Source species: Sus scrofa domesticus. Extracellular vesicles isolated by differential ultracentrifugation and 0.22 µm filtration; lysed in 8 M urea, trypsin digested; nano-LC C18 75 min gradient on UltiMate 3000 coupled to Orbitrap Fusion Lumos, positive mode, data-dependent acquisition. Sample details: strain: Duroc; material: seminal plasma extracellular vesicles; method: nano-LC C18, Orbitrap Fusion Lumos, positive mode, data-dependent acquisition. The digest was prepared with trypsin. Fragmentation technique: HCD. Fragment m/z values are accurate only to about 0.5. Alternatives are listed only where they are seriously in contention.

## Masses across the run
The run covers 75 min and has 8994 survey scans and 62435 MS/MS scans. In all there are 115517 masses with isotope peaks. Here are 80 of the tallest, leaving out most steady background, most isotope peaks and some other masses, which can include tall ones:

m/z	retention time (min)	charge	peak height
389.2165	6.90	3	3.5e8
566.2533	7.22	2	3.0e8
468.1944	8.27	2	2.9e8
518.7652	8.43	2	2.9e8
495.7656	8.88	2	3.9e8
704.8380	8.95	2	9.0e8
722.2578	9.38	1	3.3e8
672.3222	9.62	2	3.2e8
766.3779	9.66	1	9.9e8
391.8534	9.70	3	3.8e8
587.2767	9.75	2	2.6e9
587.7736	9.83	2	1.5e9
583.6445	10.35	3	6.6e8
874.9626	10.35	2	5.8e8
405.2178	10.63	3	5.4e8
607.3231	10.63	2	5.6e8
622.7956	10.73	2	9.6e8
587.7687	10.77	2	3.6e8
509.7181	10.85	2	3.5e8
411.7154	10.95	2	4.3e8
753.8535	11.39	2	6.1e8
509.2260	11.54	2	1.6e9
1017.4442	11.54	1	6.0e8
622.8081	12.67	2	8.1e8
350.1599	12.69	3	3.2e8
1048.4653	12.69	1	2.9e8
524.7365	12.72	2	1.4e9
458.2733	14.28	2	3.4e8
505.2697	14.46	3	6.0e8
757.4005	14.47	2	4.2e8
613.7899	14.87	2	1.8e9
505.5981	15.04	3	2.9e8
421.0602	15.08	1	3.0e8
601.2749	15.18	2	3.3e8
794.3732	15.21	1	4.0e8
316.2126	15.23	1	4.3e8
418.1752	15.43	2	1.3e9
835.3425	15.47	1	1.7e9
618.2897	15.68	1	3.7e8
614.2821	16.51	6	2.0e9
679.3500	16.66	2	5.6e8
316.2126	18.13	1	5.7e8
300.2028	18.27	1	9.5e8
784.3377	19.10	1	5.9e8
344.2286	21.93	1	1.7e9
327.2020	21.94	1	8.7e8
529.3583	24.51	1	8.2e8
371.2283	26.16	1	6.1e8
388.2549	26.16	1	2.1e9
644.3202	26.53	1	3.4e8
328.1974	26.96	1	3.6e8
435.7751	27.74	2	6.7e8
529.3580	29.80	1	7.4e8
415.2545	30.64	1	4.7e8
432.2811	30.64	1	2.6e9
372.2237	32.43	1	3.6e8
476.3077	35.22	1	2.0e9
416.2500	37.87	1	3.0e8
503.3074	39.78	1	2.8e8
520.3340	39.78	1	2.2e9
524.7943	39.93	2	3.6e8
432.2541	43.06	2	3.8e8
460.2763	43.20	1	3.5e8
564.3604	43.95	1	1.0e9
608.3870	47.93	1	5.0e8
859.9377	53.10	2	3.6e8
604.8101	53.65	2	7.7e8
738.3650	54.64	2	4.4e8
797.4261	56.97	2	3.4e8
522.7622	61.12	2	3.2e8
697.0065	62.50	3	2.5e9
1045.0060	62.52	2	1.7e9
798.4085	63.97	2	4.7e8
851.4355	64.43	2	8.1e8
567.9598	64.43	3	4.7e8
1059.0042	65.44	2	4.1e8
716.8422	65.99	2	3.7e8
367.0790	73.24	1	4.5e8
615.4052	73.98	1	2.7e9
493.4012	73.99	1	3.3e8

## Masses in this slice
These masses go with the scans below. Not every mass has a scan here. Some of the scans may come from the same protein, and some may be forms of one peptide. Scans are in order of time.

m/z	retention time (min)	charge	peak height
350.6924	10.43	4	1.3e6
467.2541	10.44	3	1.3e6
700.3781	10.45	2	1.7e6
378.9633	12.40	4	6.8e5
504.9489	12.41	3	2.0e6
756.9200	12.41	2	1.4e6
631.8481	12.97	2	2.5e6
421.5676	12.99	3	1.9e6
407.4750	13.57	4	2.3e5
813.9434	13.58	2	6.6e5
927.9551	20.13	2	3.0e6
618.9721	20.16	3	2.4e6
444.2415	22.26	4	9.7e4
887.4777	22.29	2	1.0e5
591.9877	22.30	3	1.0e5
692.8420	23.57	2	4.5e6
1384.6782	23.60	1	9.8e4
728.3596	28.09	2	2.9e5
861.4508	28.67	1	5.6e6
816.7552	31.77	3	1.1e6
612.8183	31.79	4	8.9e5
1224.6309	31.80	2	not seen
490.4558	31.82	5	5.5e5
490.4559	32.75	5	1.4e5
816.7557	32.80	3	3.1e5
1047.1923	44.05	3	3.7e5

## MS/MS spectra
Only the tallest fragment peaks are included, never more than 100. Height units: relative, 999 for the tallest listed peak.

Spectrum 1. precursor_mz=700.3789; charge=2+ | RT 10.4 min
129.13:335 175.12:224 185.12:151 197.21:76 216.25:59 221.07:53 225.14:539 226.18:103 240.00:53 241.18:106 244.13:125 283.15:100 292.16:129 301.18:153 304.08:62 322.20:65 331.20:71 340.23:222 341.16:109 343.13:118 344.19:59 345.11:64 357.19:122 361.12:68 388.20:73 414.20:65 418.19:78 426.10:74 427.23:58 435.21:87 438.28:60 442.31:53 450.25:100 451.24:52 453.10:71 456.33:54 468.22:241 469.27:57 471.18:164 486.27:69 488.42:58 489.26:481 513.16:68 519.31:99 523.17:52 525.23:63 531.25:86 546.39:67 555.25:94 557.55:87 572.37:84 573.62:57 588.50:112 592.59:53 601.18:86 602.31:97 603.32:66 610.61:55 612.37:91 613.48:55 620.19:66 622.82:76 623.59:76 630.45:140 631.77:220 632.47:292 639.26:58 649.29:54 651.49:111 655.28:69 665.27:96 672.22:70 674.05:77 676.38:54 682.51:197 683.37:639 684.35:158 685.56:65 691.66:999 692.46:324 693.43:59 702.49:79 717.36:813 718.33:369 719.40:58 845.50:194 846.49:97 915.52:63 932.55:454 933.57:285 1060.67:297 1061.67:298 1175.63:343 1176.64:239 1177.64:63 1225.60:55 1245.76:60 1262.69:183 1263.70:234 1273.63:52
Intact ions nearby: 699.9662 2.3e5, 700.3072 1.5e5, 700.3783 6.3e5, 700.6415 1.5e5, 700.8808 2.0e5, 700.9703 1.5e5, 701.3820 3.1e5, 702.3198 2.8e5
Interpretation: HSDKSKPGQFIR [99%]
Protein: Na(+)/H(+) exchange regulatory cofactor NHE-RF (NHERF1, A0A4X1SHQ2)
What each peak is: 175.12 = y1; 197.21 = a2; 225.14 = b2; 322.20 = b3-H2O; 340.23 = b3; 418.19 = y3-NH3; 435.21 = y3; 450.25 = b4-H2O; 468.22 = b4; 469.27 = b4 isotope; 546.39 = y4-NH3; 555.25 = b5; 588.50 = y10++; 602.31 = y5-H2O; 631.77 = y11++; 665.27 = b6-H2O; 683.37 = b6; 684.35 = b6 isotope; 691.66 = precursor-H2O++; 717.36 = y6; 718.33 = y6 isotope; 845.50 = y7; 846.49 = y7 isotope; 915.52 = y8-NH3; 932.55 = y8; 933.57 = y8 isotope; 1060.67 = y9; 1175.63 = y10; 1176.64 = y10 isotope; 1225.60 = b11; 1245.76 = y11-NH3; 1262.69 = y11

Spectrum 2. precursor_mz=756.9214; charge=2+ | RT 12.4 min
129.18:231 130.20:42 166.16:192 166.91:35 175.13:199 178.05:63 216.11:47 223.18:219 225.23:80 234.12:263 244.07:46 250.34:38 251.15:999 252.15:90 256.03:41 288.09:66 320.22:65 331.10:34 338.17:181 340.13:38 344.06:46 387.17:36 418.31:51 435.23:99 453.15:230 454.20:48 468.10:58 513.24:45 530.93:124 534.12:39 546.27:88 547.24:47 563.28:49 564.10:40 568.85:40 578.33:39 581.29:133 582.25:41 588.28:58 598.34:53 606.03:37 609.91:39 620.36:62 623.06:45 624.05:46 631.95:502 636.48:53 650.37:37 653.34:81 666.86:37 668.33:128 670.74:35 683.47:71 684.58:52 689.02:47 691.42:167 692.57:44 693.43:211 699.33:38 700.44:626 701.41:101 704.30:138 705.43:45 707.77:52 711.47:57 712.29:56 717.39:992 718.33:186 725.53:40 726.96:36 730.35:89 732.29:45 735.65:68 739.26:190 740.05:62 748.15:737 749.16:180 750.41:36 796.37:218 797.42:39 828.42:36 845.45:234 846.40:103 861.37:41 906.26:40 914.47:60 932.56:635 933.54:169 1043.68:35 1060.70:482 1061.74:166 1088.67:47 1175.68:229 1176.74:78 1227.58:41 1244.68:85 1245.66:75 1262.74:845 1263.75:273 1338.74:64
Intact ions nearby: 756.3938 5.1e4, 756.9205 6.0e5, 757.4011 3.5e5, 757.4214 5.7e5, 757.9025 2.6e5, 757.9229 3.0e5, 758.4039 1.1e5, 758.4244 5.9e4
Compared with scan 1, the neutral mass is about 113.08 Da heavier. Recurring here: that scan's y1, y6, y7, y8, y9, y10, y11 and y11++. Moved by the same mass: that scan's b2 to 338.17 (b3 here), b3 to 453.15 (b4 here), b4 to 581.29 (b5 here), b5 to 668.33 (b6 here), b6 to 796.37 (b7 here).
Interpretation: LHSDKSKPGQFIR [99%]
Protein: Na(+)/H(+) exchange regulatory cofactor NHE-RF (NHERF1, A0A4X1SHQ2)
What each peak is: 175.13 = y1; 223.18 = a2; 234.12 = b2-NH3; 251.15 = b2; 288.09 = y2; 320.22 = b3-H2O; 338.17 = b3; 418.31 = y3-NH3; 435.23 = y3 or b4-H2O; 453.15 = b4; 454.20 = b4 isotope; 530.93 = y9++ or b10-H2O++; 546.27 = y4-NH3; 581.29 = b5; 582.25 = b5 isotope; 620.36 = y5; 631.95 = y11++; 650.37 = b6-H2O; 668.33 = b6; 691.42 = y12-H2O++; 700.44 = y12++; 717.39 = y6; 718.33 = y6 isotope; 748.15 = precursor-H2O++; 796.37 = b7; 797.42 = b7 isotope; 828.42 = y7-NH3; 845.45 = y7; 846.40 = y7 isotope; 914.47 = y8-H2O; 932.56 = y8; 933.54 = y8 isotope; 1043.68 = y9-NH3; 1060.70 = y9; 1061.74 = y9 isotope; 1175.68 = y10; 1176.74 = y10 isotope; 1244.68 = y11-H2O; 1262.74 = y11; 1263.75 = y11 isotope; 1338.74 = b12

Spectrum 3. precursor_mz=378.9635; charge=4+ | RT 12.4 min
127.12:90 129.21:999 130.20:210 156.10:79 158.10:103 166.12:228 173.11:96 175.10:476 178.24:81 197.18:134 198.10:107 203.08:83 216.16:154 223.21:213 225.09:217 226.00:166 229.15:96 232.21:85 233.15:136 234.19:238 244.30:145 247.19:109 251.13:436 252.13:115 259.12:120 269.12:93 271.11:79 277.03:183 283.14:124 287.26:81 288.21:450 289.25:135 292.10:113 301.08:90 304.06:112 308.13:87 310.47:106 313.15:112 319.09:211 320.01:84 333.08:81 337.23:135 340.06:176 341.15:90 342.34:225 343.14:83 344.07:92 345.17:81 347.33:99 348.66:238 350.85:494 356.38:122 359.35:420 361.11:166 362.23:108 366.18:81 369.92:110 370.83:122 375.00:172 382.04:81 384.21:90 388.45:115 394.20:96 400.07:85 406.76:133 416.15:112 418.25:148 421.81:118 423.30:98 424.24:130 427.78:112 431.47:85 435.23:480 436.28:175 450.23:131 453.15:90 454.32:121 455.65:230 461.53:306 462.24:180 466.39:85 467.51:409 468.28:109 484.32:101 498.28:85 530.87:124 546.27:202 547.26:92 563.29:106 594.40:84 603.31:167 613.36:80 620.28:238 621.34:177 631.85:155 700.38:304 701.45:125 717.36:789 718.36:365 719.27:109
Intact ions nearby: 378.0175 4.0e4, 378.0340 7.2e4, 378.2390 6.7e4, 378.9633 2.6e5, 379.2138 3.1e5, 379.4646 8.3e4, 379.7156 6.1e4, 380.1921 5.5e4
The same neutral mass as scan 2, in a different charge state and at about the same time. Shared peaks include that scan's b2, b4, y1, y2, y5, y6, y11++ and y12++.
Interpretation: LHSDKSKPGQFIR [99%]
Protein: Na(+)/H(+) exchange regulatory cofactor NHE-RF (NHERF1, A0A4X1SHQ2)
What each peak is: 175.10 = y1; 233.15 = b2-H2O; 251.13 = b2; 271.11 = y2-NH3; 288.21 = y2; 359.35 = y6++; 423.30 = y7++; 435.23 = y3; 436.28 = y3 isotope; 453.15 = b4; 530.87 = y9++ or b10-H2O++; 563.29 = y4; 613.36 = b11++; 620.28 = y5; 631.85 = y11++; 700.38 = y12++; 717.36 = y6; 718.36 = y6 isotope

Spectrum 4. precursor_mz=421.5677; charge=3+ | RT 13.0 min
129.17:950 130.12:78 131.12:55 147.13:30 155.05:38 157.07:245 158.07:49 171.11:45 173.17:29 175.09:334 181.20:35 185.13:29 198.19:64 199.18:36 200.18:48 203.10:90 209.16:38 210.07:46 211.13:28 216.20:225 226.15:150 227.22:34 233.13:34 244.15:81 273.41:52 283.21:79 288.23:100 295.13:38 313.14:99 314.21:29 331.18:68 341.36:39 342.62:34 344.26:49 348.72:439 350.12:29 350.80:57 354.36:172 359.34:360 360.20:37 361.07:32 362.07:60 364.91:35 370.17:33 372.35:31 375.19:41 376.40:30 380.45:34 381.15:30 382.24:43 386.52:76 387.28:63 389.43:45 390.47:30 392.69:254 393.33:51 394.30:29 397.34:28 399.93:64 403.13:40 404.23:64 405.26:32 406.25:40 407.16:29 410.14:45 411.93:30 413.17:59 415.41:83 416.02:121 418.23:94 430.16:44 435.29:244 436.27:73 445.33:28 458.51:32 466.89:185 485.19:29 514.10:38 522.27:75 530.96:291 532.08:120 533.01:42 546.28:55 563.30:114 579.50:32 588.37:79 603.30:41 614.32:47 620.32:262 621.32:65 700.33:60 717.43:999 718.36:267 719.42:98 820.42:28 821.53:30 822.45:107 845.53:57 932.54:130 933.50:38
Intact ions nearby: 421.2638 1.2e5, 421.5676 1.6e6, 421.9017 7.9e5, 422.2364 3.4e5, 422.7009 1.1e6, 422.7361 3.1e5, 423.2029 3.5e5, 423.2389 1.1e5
Against scan 1, the neutral mass is about 137.06 Da lighter. Recurring here: that scan's y1, y3, y6, y7, y8 and y10++. Shifted by that mass: scan 1's b3 to 203.10 (b2 here), b4 to 331.18 (b3 here), b5 to 418.23 (b4 here).
Interpretation: SDKSKPGQFIR [99%]
Protein: Na(+)/H(+) exchange regulatory cofactor NHE-RF (NHERF1, A0A4X1SHQ2)
What each peak is: 157.07 = y1-H2O or b3-H2O++; 175.09 = y1; 203.10 = b2; 288.23 = y2; 313.14 = b3-H2O or b6-H2O++; 331.18 = b3; 354.36 = y9+++; 359.34 = y6++; 392.69 = y10+++; 418.23 = b4; 435.29 = y3; 436.27 = y3 isotope; 466.89 = y8++; 530.96 = y9++; 563.30 = y4; 588.37 = y10++; 620.32 = y5; 621.32 = y5 isotope; 700.33 = b7; 717.43 = y6; 718.36 = y6 isotope; 845.53 = y7; 932.54 = y8; 933.50 = y8 isotope

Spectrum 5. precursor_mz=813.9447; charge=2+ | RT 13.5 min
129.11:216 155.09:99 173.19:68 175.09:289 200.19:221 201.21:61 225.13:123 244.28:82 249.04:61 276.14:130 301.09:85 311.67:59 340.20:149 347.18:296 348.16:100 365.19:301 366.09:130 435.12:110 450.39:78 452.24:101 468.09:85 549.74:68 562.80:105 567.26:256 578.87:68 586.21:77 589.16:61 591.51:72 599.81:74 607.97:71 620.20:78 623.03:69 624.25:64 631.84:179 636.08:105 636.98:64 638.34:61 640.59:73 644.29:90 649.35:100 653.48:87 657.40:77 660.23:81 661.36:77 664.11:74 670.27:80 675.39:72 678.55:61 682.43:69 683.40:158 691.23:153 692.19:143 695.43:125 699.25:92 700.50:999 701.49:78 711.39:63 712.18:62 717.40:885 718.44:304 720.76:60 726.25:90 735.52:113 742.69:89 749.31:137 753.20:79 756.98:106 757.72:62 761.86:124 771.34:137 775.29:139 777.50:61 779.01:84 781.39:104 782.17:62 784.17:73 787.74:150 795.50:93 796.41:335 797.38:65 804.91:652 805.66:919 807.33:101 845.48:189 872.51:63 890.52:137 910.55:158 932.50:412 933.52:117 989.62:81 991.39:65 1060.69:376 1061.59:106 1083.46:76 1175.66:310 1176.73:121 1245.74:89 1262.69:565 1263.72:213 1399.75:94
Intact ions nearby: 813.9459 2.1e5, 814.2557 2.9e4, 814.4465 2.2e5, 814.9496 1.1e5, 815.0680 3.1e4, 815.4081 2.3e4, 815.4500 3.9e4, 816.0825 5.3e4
Compared with scan 2, this peptide measures about 114.05 Da heavier. Shared peaks include scan 2's y6, y7, y8, y9, y10, y11, y11++ and y12++. Moved by the same mass: that scan's b2 to 365.19 (b3 here), b3 to 452.24 (b4 here), b4 to 567.26 (b5 here), b5 to 695.43 (b6 here), b7 to 910.55 (b8 here).
Interpretation: NLHSDKSKPGQFIR [99%]
Protein: Na(+)/H(+) exchange regulatory cofactor NHE-RF (NHERF1, A0A4X1SHQ2)
What each peak is: 175.09 = y1; 200.19 = a2; 347.18 = b3-H2O; 365.19 = b3; 435.12 = b4-NH3; 452.24 = b4; 567.26 = b5; 631.84 = y11++; 695.43 = b6; 700.50 = y12++; 717.40 = y6; 718.44 = y6 isotope; 756.98 = y13++; 804.91 = precursor-H2O++; 845.48 = y7; 910.55 = b8; 932.50 = y8; 933.52 = y8 isotope; 1060.69 = y9; 1061.59 = y9 isotope; 1175.66 = y10; 1176.73 = y10 isotope; 1262.69 = y11; 1263.72 = y11 isotope; 1399.75 = y12

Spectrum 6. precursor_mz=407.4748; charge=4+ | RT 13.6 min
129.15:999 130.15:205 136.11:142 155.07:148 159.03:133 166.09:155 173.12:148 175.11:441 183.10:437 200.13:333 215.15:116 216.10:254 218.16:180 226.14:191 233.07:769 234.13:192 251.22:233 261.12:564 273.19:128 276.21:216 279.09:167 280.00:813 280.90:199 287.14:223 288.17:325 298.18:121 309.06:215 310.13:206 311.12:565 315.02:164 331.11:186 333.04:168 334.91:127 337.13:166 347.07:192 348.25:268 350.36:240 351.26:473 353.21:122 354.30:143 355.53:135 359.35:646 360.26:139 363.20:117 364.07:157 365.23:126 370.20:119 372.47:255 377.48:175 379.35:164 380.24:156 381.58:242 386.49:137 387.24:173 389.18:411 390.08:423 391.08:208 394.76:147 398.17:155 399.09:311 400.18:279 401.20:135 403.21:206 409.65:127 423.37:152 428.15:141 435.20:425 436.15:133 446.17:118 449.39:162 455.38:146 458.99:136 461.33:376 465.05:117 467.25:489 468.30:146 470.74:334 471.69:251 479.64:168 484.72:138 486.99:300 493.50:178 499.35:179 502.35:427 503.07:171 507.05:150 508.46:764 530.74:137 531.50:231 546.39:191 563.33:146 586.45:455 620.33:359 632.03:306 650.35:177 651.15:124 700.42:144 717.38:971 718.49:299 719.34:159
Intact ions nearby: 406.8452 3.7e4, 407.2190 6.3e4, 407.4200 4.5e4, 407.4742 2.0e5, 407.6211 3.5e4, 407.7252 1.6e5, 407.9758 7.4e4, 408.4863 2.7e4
Same neutral mass as scan 5, in a different charge state and at about the same time. Recurring here: that scan's y1, y6 and y11++.
Interpretation: NLHSDKSKPGQFIR [99%]
Protein: Na(+)/H(+) exchange regulatory cofactor NHE-RF (NHERF1, A0A4X1SHQ2)
What each peak is: 175.11 = y1; 183.10 = b3++; 200.13 = a2; 288.17 = y2; 359.35 = y6++; 423.37 = y7++; 435.20 = y3; 436.15 = y3 isotope; 467.25 = y8++ or y12+++; 563.33 = y4; 620.33 = y5; 632.03 = y11++; 700.42 = y12++ or y6-NH3; 717.38 = y6; 718.49 = y6 isotope

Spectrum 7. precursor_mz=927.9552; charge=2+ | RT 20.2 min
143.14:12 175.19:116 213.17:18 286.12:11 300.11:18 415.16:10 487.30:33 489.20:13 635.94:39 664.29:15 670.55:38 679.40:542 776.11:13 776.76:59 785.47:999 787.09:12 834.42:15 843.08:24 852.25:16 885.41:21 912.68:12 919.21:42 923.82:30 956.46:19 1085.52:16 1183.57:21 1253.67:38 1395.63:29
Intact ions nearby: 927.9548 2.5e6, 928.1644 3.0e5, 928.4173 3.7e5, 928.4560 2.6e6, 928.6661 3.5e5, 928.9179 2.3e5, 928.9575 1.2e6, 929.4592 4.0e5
Interpretation: AVDPDSPAEASGLRAQDR [90%]
Protein: Na(+)/H(+) exchange regulatory cofactor NHE-RF (NHERF1, A0A4X1SHQ2)
What each peak is: 143.14 = a2; 175.19 = y1; 286.12 = b3; 487.30 = y9++; 489.20 = y4; 635.94 = y12++; 664.29 = b7-H2O; 670.55 = y13-H2O++; 679.40 = y13++; 785.47 = y15++; 843.08 = y16++; 885.41 = y8-NH3; 919.21 = precursor-H2O++; 1253.67 = y12-NH3

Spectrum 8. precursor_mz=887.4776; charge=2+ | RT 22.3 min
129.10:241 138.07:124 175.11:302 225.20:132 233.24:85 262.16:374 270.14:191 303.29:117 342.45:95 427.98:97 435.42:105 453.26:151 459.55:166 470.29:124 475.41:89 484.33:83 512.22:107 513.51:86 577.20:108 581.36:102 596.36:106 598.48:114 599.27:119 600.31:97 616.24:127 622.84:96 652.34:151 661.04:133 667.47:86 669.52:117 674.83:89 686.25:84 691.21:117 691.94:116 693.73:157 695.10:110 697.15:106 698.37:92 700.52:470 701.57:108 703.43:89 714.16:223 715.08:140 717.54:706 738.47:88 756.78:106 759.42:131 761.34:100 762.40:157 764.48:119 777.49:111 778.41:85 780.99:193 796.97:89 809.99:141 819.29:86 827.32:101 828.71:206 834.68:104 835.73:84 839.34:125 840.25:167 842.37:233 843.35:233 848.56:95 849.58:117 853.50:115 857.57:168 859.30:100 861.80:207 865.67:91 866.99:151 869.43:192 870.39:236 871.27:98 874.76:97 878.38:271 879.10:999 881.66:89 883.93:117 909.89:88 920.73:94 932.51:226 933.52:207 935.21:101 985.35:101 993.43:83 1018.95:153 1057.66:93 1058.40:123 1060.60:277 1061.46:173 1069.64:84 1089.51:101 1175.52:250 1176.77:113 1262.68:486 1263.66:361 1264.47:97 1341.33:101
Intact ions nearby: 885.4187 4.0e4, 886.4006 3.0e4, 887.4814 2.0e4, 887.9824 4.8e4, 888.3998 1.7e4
Relative to scan 5, the neutral mass is about 147.07 Da heavier. The peaks in common include that scan's y1, y6, y8, y9, y10, y11 and y12++. Moved by the same mass: that scan's b3 to 512.22 (b4 here), b4 to 599.27 (b5 here), b5 to 714.16 (b6 here), b6 to 842.37 (b7 here).
Interpretation: FNLHSDKSKPGQFIR [99%]
Protein: Na(+)/H(+) exchange regulatory cofactor NHE-RF (NHERF1, A0A4X1SHQ2)
What each peak is: 175.11 = y1; 262.16 = b2; 270.14 = y2-H2O; 484.33 = a4; 512.22 = b4; 581.36 = b5-H2O; 599.27 = b5; 700.52 = y12++; 714.16 = b6; 717.54 = y6; 842.37 = b7; 878.38 = precursor-H2O++; 932.51 = y8; 1060.60 = y9; 1061.46 = y9 isotope; 1175.52 = y10; 1262.68 = y11; 1263.66 = y11 isotope

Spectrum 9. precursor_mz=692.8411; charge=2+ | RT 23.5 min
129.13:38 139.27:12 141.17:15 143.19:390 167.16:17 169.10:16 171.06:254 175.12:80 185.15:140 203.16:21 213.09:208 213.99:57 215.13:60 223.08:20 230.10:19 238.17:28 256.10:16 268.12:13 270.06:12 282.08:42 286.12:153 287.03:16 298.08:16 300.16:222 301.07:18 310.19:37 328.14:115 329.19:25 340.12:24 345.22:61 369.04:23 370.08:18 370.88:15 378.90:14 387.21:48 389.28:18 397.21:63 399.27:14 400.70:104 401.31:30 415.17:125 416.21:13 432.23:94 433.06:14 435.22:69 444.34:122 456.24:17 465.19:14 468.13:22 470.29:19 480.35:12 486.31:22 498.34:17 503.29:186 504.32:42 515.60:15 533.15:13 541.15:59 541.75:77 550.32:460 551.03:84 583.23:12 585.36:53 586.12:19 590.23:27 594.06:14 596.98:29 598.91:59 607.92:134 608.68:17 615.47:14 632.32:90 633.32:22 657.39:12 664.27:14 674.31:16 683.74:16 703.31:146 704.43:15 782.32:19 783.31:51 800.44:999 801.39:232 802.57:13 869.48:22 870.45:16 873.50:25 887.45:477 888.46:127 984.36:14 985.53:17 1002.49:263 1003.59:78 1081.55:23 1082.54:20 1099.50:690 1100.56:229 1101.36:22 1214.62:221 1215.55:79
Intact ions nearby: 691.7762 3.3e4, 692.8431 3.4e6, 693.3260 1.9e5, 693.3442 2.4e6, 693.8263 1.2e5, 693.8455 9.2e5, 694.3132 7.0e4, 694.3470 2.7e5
Against scan 7, the neutral mass is about 470.23 Da lighter. The peaks in common include that scan's b3 and y1. Moved by the same mass, divided by the ion's charge: scan 7's y12++ to 400.70 (y8++ here), y13++ to 444.34 (y9++ here), y15++ to 550.32 (y11++ here), y16++ to 607.92 (y12++ here).
Interpretation: AVDPDSPAEASGLR [99%]
Protein: Na(+)/H(+) exchange regulatory cofactor NHE-RF (NHERF1, A0A4X1SHQ2)
What each peak is: 143.19 = a2; 171.06 = b2; 175.12 = y1; 286.12 = b3; 328.14 = y3-NH3; 345.22 = y3; 400.70 = y8++; 415.17 = y4-NH3; 416.21 = y4-NH3 isotope; 432.23 = y4; 433.06 = y4 isotope; 435.22 = y9-H2O++; 444.34 = y9++; 486.31 = y5-NH3; 503.29 = y5; 504.32 = y5 isotope; 550.32 = y11++; 585.36 = b6; 607.92 = y12++; 632.32 = y6; 633.32 = y6 isotope; 703.31 = y7; 704.43 = y7 isotope; 783.31 = y8-NH3; 800.44 = y8; 801.39 = y8 isotope; 869.48 = y9-H2O; 887.45 = y9; 888.46 = y9 isotope; 1002.49 = y10; 1003.59 = y10 isotope; 1081.55 = y11-H2O; 1099.50 = y11; 1100.56 = y11 isotope; 1214.62 = y12; 1215.55 = y12 isotope

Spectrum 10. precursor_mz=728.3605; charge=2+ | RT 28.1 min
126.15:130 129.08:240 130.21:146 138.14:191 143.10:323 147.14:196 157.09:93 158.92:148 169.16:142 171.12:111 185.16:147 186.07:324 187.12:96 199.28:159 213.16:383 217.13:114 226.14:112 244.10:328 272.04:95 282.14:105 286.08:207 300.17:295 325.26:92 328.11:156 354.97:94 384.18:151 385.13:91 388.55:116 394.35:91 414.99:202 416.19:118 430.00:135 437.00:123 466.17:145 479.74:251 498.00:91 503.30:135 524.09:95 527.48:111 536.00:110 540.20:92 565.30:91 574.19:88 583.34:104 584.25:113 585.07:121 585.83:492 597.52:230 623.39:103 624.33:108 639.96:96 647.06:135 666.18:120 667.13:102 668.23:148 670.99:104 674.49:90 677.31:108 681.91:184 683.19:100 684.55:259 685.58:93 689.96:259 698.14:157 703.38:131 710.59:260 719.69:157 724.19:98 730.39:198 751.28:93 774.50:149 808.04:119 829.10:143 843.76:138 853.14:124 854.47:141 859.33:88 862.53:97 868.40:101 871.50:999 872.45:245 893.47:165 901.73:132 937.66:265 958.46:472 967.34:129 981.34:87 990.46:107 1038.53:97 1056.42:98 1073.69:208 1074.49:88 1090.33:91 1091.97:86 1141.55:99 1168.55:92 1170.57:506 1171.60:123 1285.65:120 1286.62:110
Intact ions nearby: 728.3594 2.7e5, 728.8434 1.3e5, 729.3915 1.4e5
Against scan 9, this peptide measures about 71.04 Da heavier. The peaks in common include scan 9's b2, b3 and b6. Shifted by that mass: that scan's y4 to 503.30 (y5 here), y5 to 574.19 (y6 here), y6 to 703.38 (y7 here), y7 to 774.50 (y8 here), y8 to 871.50 (y9 here).
Interpretation: AVDPDSPAEASGLRA [99%]
Protein: Na(+)/H(+) exchange regulatory cofactor NHE-RF (NHERF1, A0A4X1SHQ2)
What each peak is: 143.10 = a2; 171.12 = b2; 286.08 = b3; 503.30 = y5; 574.19 = y6; 585.07 = b6; 585.83 = y12++; 703.38 = y7; 774.50 = y8; 871.50 = y9; 872.45 = y9 isotope; 958.46 = y10; 1073.69 = y11; 1170.57 = y12; 1171.60 = y12 isotope; 1285.65 = y13; 1286.62 = y13 isotope

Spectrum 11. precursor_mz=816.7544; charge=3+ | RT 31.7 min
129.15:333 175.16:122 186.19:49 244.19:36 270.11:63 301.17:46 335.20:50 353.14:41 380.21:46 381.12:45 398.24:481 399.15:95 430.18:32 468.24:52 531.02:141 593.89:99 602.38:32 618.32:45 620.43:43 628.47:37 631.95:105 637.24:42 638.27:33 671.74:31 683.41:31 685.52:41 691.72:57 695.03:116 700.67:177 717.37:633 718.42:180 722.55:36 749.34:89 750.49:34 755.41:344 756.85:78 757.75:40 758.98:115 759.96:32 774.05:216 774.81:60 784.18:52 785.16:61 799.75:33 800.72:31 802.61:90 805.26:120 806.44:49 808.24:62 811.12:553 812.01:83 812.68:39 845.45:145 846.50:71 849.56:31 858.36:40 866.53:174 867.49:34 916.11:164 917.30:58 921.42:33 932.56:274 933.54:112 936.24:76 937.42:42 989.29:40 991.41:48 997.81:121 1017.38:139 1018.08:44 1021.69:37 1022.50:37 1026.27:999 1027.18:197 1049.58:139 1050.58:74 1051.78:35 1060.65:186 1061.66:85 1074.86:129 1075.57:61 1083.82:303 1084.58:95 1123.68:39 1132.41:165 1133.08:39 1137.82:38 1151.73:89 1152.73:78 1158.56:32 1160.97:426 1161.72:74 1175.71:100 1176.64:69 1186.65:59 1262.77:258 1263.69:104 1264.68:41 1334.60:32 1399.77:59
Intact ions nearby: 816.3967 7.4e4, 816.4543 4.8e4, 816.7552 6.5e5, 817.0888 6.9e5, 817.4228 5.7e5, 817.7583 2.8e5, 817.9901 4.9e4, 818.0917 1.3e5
Relative to scan 8, the neutral mass is about 674.30 Da heavier. Recurring here: scan 8's y1, y6, y8, y9, y10, y11 and y12++. Moved by the same mass: scan 8's b4 to 1186.65 (b11 here).
Interpretation: KGPN[Deamidated]GYGFNLHSDKSKPGQFIR [98%]
Protein: Na(+)/H(+) exchange regulatory cofactor NHE-RF (NHERF1, A0A4X1SHQ2)
What each peak is: 175.16 = y1; 186.19 = b2; 380.21 = b4-H2O; 398.24 = b4; 399.15 = b4 isotope; 531.02 = y9++; 593.89 = b11++; 602.38 = y5-H2O; 618.32 = b6; 620.43 = y5; 631.95 = y11++; 637.24 = b12++; 695.03 = b13++; 700.67 = y12++; 717.37 = y6; 718.42 = y6 isotope; 755.41 = y20+++; 756.85 = y13++; 758.98 = b14++ or b21+++; 774.05 = y21+++; 802.61 = b15++; 811.12 = precursor-H2O+++; 845.45 = y7; 846.50 = y7 isotope; 866.53 = b16++; 916.11 = y16++; 932.56 = y8; 933.54 = y8 isotope; 997.81 = y17++; 1026.27 = y18++; 1049.58 = b10; 1050.58 = b10 isotope; 1060.65 = y9; 1061.66 = y9 isotope; 1083.82 = y19++; 1132.41 = y20++; 1137.82 = b21++; 1151.73 = y21-H2O++; 1160.97 = y21++; 1175.71 = y10; 1176.64 = y10 isotope; 1186.65 = b11; 1262.77 = y11; 1263.69 = y11 isotope; 1399.77 = y12

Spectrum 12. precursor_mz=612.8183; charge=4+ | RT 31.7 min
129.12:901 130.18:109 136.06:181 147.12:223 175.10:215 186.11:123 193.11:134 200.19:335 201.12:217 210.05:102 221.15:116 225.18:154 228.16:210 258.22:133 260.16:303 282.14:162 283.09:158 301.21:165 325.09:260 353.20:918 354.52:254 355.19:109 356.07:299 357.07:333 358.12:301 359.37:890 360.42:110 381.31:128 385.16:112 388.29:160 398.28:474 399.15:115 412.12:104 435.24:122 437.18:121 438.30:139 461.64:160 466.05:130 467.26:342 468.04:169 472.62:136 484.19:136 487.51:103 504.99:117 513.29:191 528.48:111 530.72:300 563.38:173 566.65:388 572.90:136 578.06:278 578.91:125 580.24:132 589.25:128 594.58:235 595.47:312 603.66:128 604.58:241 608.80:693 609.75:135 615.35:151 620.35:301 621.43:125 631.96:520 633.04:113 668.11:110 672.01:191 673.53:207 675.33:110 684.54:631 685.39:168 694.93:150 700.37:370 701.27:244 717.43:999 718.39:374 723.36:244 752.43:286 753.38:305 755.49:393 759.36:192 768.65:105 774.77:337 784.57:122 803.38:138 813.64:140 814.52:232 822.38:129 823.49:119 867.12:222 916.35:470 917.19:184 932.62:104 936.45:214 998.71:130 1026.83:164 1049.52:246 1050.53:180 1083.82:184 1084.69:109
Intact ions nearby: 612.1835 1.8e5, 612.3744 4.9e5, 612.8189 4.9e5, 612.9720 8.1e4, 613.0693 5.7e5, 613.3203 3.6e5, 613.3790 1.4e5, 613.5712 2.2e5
The same neutral mass as scan 11, in a different charge state and at about the same time. Shared peaks include scan 11's y5, y6, y8, y11++, y12++, y16++, y19++ and y20+++.
Interpretation: KGPN[Deamidated]GYGFNLHSDKSKPGQFIR [95%]
Protein: Na(+)/H(+) exchange regulatory cofactor NHE-RF (NHERF1, A0A4X1SHQ2)
What each peak is: 136.06 = Y immonium; 175.10 = y1; 186.11 = b2; 228.16 = b5++; 359.37 = y6++; 398.28 = b4; 399.15 = b4 isotope; 435.24 = y3; 467.26 = y12+++ or y8++; 563.38 = y4; 620.35 = y5; 621.43 = y5 isotope; 631.96 = y11++; 675.33 = b7; 684.54 = y18+++; 694.93 = b13++; 700.37 = y12++; 717.43 = y6; 718.39 = y6 isotope; 755.49 = y20+++; 822.38 = b8; 916.35 = y16++; 932.62 = y8; 936.45 = b9; 1049.52 = b10; 1050.53 = b10 isotope; 1083.82 = y19++

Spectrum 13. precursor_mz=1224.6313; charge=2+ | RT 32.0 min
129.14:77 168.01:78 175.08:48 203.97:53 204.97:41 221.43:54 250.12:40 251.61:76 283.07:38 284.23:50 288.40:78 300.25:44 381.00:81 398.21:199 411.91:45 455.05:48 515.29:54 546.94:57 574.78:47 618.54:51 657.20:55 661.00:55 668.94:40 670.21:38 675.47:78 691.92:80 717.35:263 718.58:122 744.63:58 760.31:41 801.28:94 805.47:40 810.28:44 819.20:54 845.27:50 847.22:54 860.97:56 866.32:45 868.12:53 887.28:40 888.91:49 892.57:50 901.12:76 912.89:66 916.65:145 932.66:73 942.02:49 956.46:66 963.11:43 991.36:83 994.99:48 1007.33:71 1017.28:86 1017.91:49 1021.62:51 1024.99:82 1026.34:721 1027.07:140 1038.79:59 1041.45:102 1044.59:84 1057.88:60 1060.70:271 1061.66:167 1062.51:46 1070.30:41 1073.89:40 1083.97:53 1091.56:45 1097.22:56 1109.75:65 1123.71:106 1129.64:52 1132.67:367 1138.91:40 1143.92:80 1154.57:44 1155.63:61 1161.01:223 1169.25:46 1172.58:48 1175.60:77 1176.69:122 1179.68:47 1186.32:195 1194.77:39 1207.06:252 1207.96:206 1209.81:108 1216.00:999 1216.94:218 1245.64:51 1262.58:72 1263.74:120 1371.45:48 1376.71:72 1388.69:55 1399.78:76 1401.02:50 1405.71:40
The same neutral mass as scan 12, at another charge and at about the same time. Shared peaks include that scan's b4, b7, y1, y6 and y8.
Interpretation: KGPN[Deamidated]GYGFNLHSDKSKPGQFIR [98%]
Protein: Na(+)/H(+) exchange regulatory cofactor NHE-RF (NHERF1, A0A4X1SHQ2)
What each peak is: 168.01 = b2-H2O; 175.08 = y1; 283.07 = b3; 381.00 = b4-NH3; 398.21 = b4; 657.20 = b7-H2O; 675.47 = b7; 717.35 = y6; 932.66 = y8; 1017.28 = y18-H2O++; 1021.62 = a10; 1026.34 = y18++; 1060.70 = y9; 1061.66 = y9 isotope; 1161.01 = y21++; 1175.60 = y10; 1186.32 = b11; 1216.00 = precursor-H2O++; 1262.58 = y11; 1388.69 = b13; 1399.78 = y12

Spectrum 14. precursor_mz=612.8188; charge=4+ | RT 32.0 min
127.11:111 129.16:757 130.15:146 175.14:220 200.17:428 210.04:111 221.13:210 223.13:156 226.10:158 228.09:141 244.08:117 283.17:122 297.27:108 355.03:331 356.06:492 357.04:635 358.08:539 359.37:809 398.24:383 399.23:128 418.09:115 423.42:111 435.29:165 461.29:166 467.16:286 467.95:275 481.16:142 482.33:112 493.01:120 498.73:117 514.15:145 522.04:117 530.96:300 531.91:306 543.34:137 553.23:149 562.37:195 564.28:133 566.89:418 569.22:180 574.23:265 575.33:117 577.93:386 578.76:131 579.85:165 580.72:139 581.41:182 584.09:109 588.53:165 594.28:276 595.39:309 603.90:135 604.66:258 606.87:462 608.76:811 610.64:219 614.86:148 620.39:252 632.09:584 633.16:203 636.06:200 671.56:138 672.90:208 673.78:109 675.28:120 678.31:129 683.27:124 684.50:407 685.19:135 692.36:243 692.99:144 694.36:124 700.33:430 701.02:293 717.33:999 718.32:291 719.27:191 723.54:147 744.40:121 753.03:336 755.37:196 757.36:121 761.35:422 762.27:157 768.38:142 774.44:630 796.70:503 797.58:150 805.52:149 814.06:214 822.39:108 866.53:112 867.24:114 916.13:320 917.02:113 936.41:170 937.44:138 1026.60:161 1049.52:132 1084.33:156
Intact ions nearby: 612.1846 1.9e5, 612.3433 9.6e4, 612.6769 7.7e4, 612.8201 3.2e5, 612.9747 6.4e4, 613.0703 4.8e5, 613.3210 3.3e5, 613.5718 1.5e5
Same neutral mass as scan 13, at another charge and at about the same time. Recurring here: scan 13's b3, b4, b7, y1 and y6.
Interpretation: KGPN[Deamidated]GYGFNLHSDKSKPGQFIR [95%]
Protein: Na(+)/H(+) exchange regulatory cofactor NHE-RF (NHERF1, A0A4X1SHQ2)
What each peak is: 175.14 = y1; 228.09 = b5++; 283.17 = b3; 359.37 = y6++; 398.24 = b4; 399.23 = b4 isotope; 435.29 = y3; 530.96 = y9++; 620.39 = y5; 632.09 = y11++; 675.28 = b7; 684.50 = y18+++; 700.33 = y12++; 717.33 = y6; 718.32 = y6 isotope; 774.44 = y21+++; 814.06 = y14++; 822.39 = b8; 866.53 = b16++; 916.13 = y16++; 936.41 = b9; 1049.52 = b10

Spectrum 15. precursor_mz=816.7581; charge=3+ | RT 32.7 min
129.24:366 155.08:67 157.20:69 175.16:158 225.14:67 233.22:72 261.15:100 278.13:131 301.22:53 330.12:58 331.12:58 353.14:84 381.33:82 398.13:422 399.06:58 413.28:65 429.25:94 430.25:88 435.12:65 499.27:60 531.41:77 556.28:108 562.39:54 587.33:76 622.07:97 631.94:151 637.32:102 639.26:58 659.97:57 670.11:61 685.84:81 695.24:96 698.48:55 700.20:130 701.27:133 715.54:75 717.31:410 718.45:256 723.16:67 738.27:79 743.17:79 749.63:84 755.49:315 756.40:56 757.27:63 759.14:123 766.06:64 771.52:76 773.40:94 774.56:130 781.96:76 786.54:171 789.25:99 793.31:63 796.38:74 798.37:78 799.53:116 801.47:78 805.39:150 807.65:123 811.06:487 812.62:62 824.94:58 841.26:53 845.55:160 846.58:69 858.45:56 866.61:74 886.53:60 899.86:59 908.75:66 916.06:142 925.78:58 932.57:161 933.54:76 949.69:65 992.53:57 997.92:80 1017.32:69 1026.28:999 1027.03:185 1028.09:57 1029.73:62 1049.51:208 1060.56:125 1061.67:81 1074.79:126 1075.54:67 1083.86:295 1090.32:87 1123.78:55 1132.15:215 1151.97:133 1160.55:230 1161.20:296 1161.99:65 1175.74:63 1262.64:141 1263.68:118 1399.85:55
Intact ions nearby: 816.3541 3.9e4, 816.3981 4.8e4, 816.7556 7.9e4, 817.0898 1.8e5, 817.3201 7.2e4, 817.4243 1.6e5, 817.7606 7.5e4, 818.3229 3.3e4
Same neutral mass as scan 13, at another charge. Recurring here: that scan's y6, y8, y9, y10, y11, y12, y18++ and y21++.
Interpretation: KGPN[Deamidated]GYGFNLHSDKSKPGQFIR [95%]
Protein: Na(+)/H(+) exchange regulatory cofactor NHE-RF (NHERF1, A0A4X1SHQ2)
What each peak is: 157.20 = y1-H2O; 175.16 = y1; 398.13 = b4; 399.06 = b4 isotope; 631.94 = y11++; 637.32 = b12++; 685.84 = b13-H2O++; 695.24 = b13++; 717.31 = y6; 755.49 = y20+++; 759.14 = b14++; 811.06 = precursor-H2O+++; 845.55 = y7; 846.58 = y7 isotope; 866.61 = b16++; 916.06 = y16++; 932.57 = y8; 933.54 = y8 isotope; 1026.28 = y18++; 1049.51 = b10; 1060.56 = y9; 1061.67 = y9 isotope; 1074.79 = y19-H2O++; 1083.86 = y19++; 1132.15 = y20++; 1160.55 = y21++; 1175.74 = y10; 1262.64 = y11; 1263.68 = y11 isotope; 1399.85 = y12

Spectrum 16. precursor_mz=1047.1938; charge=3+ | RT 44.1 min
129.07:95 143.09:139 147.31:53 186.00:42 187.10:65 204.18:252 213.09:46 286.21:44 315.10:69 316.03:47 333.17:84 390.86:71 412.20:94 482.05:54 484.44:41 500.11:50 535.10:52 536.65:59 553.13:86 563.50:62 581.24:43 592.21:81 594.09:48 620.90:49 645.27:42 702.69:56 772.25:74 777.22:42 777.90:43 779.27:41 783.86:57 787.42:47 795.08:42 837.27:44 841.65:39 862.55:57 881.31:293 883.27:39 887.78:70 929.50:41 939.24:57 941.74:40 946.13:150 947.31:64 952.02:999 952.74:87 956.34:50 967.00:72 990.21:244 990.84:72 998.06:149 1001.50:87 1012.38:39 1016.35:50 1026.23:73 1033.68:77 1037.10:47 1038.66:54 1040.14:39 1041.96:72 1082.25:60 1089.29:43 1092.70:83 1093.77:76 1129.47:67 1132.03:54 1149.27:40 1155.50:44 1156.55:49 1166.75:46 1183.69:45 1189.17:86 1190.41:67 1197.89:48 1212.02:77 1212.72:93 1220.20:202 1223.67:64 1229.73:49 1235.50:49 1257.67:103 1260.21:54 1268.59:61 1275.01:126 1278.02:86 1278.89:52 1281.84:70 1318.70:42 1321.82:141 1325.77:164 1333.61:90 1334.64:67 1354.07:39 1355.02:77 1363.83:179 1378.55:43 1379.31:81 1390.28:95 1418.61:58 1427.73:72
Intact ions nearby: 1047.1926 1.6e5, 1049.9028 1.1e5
Interpretation: AVDPDSPAEASGLRAQDRIVEVN[Deamidated]GVC[Carbamidomethyl]VEGK [35%] / AVDPDSPAEASGLRAQDRIVEVNGVC[Carbamidomethyl]VEGK at M+1 [30%] / AVDPDSPAEASGLRAQ[Deamidated]DRIVEVNGVC[Carbamidomethyl]VEGK [25%]
Protein: Na(+)/H(+) exchange regulatory cofactor NHE-RF (NHERF1, A0A4X1SHQ2)
What each peak is for the first candidate: 129.07 = y1-H2O; 143.09 = a2; 204.18 = y2; 286.21 = b3; 333.17 = y3; 592.21 = y5; 952.02 = y27+++; 1229.73 = y23++; 1275.01 = b25++; 1278.02 = y24++; 1321.82 = y25++; 1379.31 = y26++; 1427.73 = y27++

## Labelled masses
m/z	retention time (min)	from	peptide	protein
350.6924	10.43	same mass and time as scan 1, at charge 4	HSDKSKPGQFIR	NHERF1
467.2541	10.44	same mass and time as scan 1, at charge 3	HSDKSKPGQFIR	NHERF1
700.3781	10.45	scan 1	HSDKSKPGQFIR	NHERF1
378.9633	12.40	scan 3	LHSDKSKPGQFIR	NHERF1
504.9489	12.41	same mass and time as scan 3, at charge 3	LHSDKSKPGQFIR	NHERF1
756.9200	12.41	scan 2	LHSDKSKPGQFIR	NHERF1
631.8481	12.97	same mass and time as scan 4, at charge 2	SDKSKPGQFIR	NHERF1
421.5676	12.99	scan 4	SDKSKPGQFIR	NHERF1
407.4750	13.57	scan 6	NLHSDKSKPGQFIR	NHERF1
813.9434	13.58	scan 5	NLHSDKSKPGQFIR	NHERF1
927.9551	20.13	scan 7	AVDPDSPAEASGLRAQDR	NHERF1
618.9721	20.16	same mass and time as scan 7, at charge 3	AVDPDSPAEASGLRAQDR	NHERF1
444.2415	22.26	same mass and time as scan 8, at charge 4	FNLHSDKSKPGQFIR	NHERF1
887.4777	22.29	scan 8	FNLHSDKSKPGQFIR	NHERF1
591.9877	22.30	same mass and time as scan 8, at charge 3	FNLHSDKSKPGQFIR	NHERF1
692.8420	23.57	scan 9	AVDPDSPAEASGLR	NHERF1
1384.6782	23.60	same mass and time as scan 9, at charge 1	AVDPDSPAEASGLR	NHERF1
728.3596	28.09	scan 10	AVDPDSPAEASGLRA	NHERF1
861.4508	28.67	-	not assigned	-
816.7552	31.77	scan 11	KGPN[Deamidated]GYGFNLHSDKSKPGQFIR	NHERF1
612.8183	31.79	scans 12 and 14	KGPN[Deamidated]GYGFNLHSDKSKPGQFIR	NHERF1
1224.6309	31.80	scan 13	KGPN[Deamidated]GYGFNLHSDKSKPGQFIR	NHERF1
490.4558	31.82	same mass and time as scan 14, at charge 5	KGPN[Deamidated]GYGFNLHSDKSKPGQFIR	NHERF1
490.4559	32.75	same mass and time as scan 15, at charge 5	KGPN[Deamidated]GYGFNLHSDKSKPGQFIR	NHERF1
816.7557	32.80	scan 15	KGPN[Deamidated]GYGFNLHSDKSKPGQFIR	NHERF1
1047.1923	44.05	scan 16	AVDPDSPAEASGLRAQDRIVEVN[Deamidated]GVC[Carbamidomethyl]VEGK (modification uncertain)	NHERF1

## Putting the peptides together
- Scans 1, 2, 3, 4, 5, 6, 7, 8, 9, 10, 11, 12, 13, 14, 15 and 16: 10 peptides of Na(+)/H(+) exchange regulatory cofactor NHE-RF (NHERF1, A0A4X1SHQ2). These scans cover residues 166-217 of its 365 residues.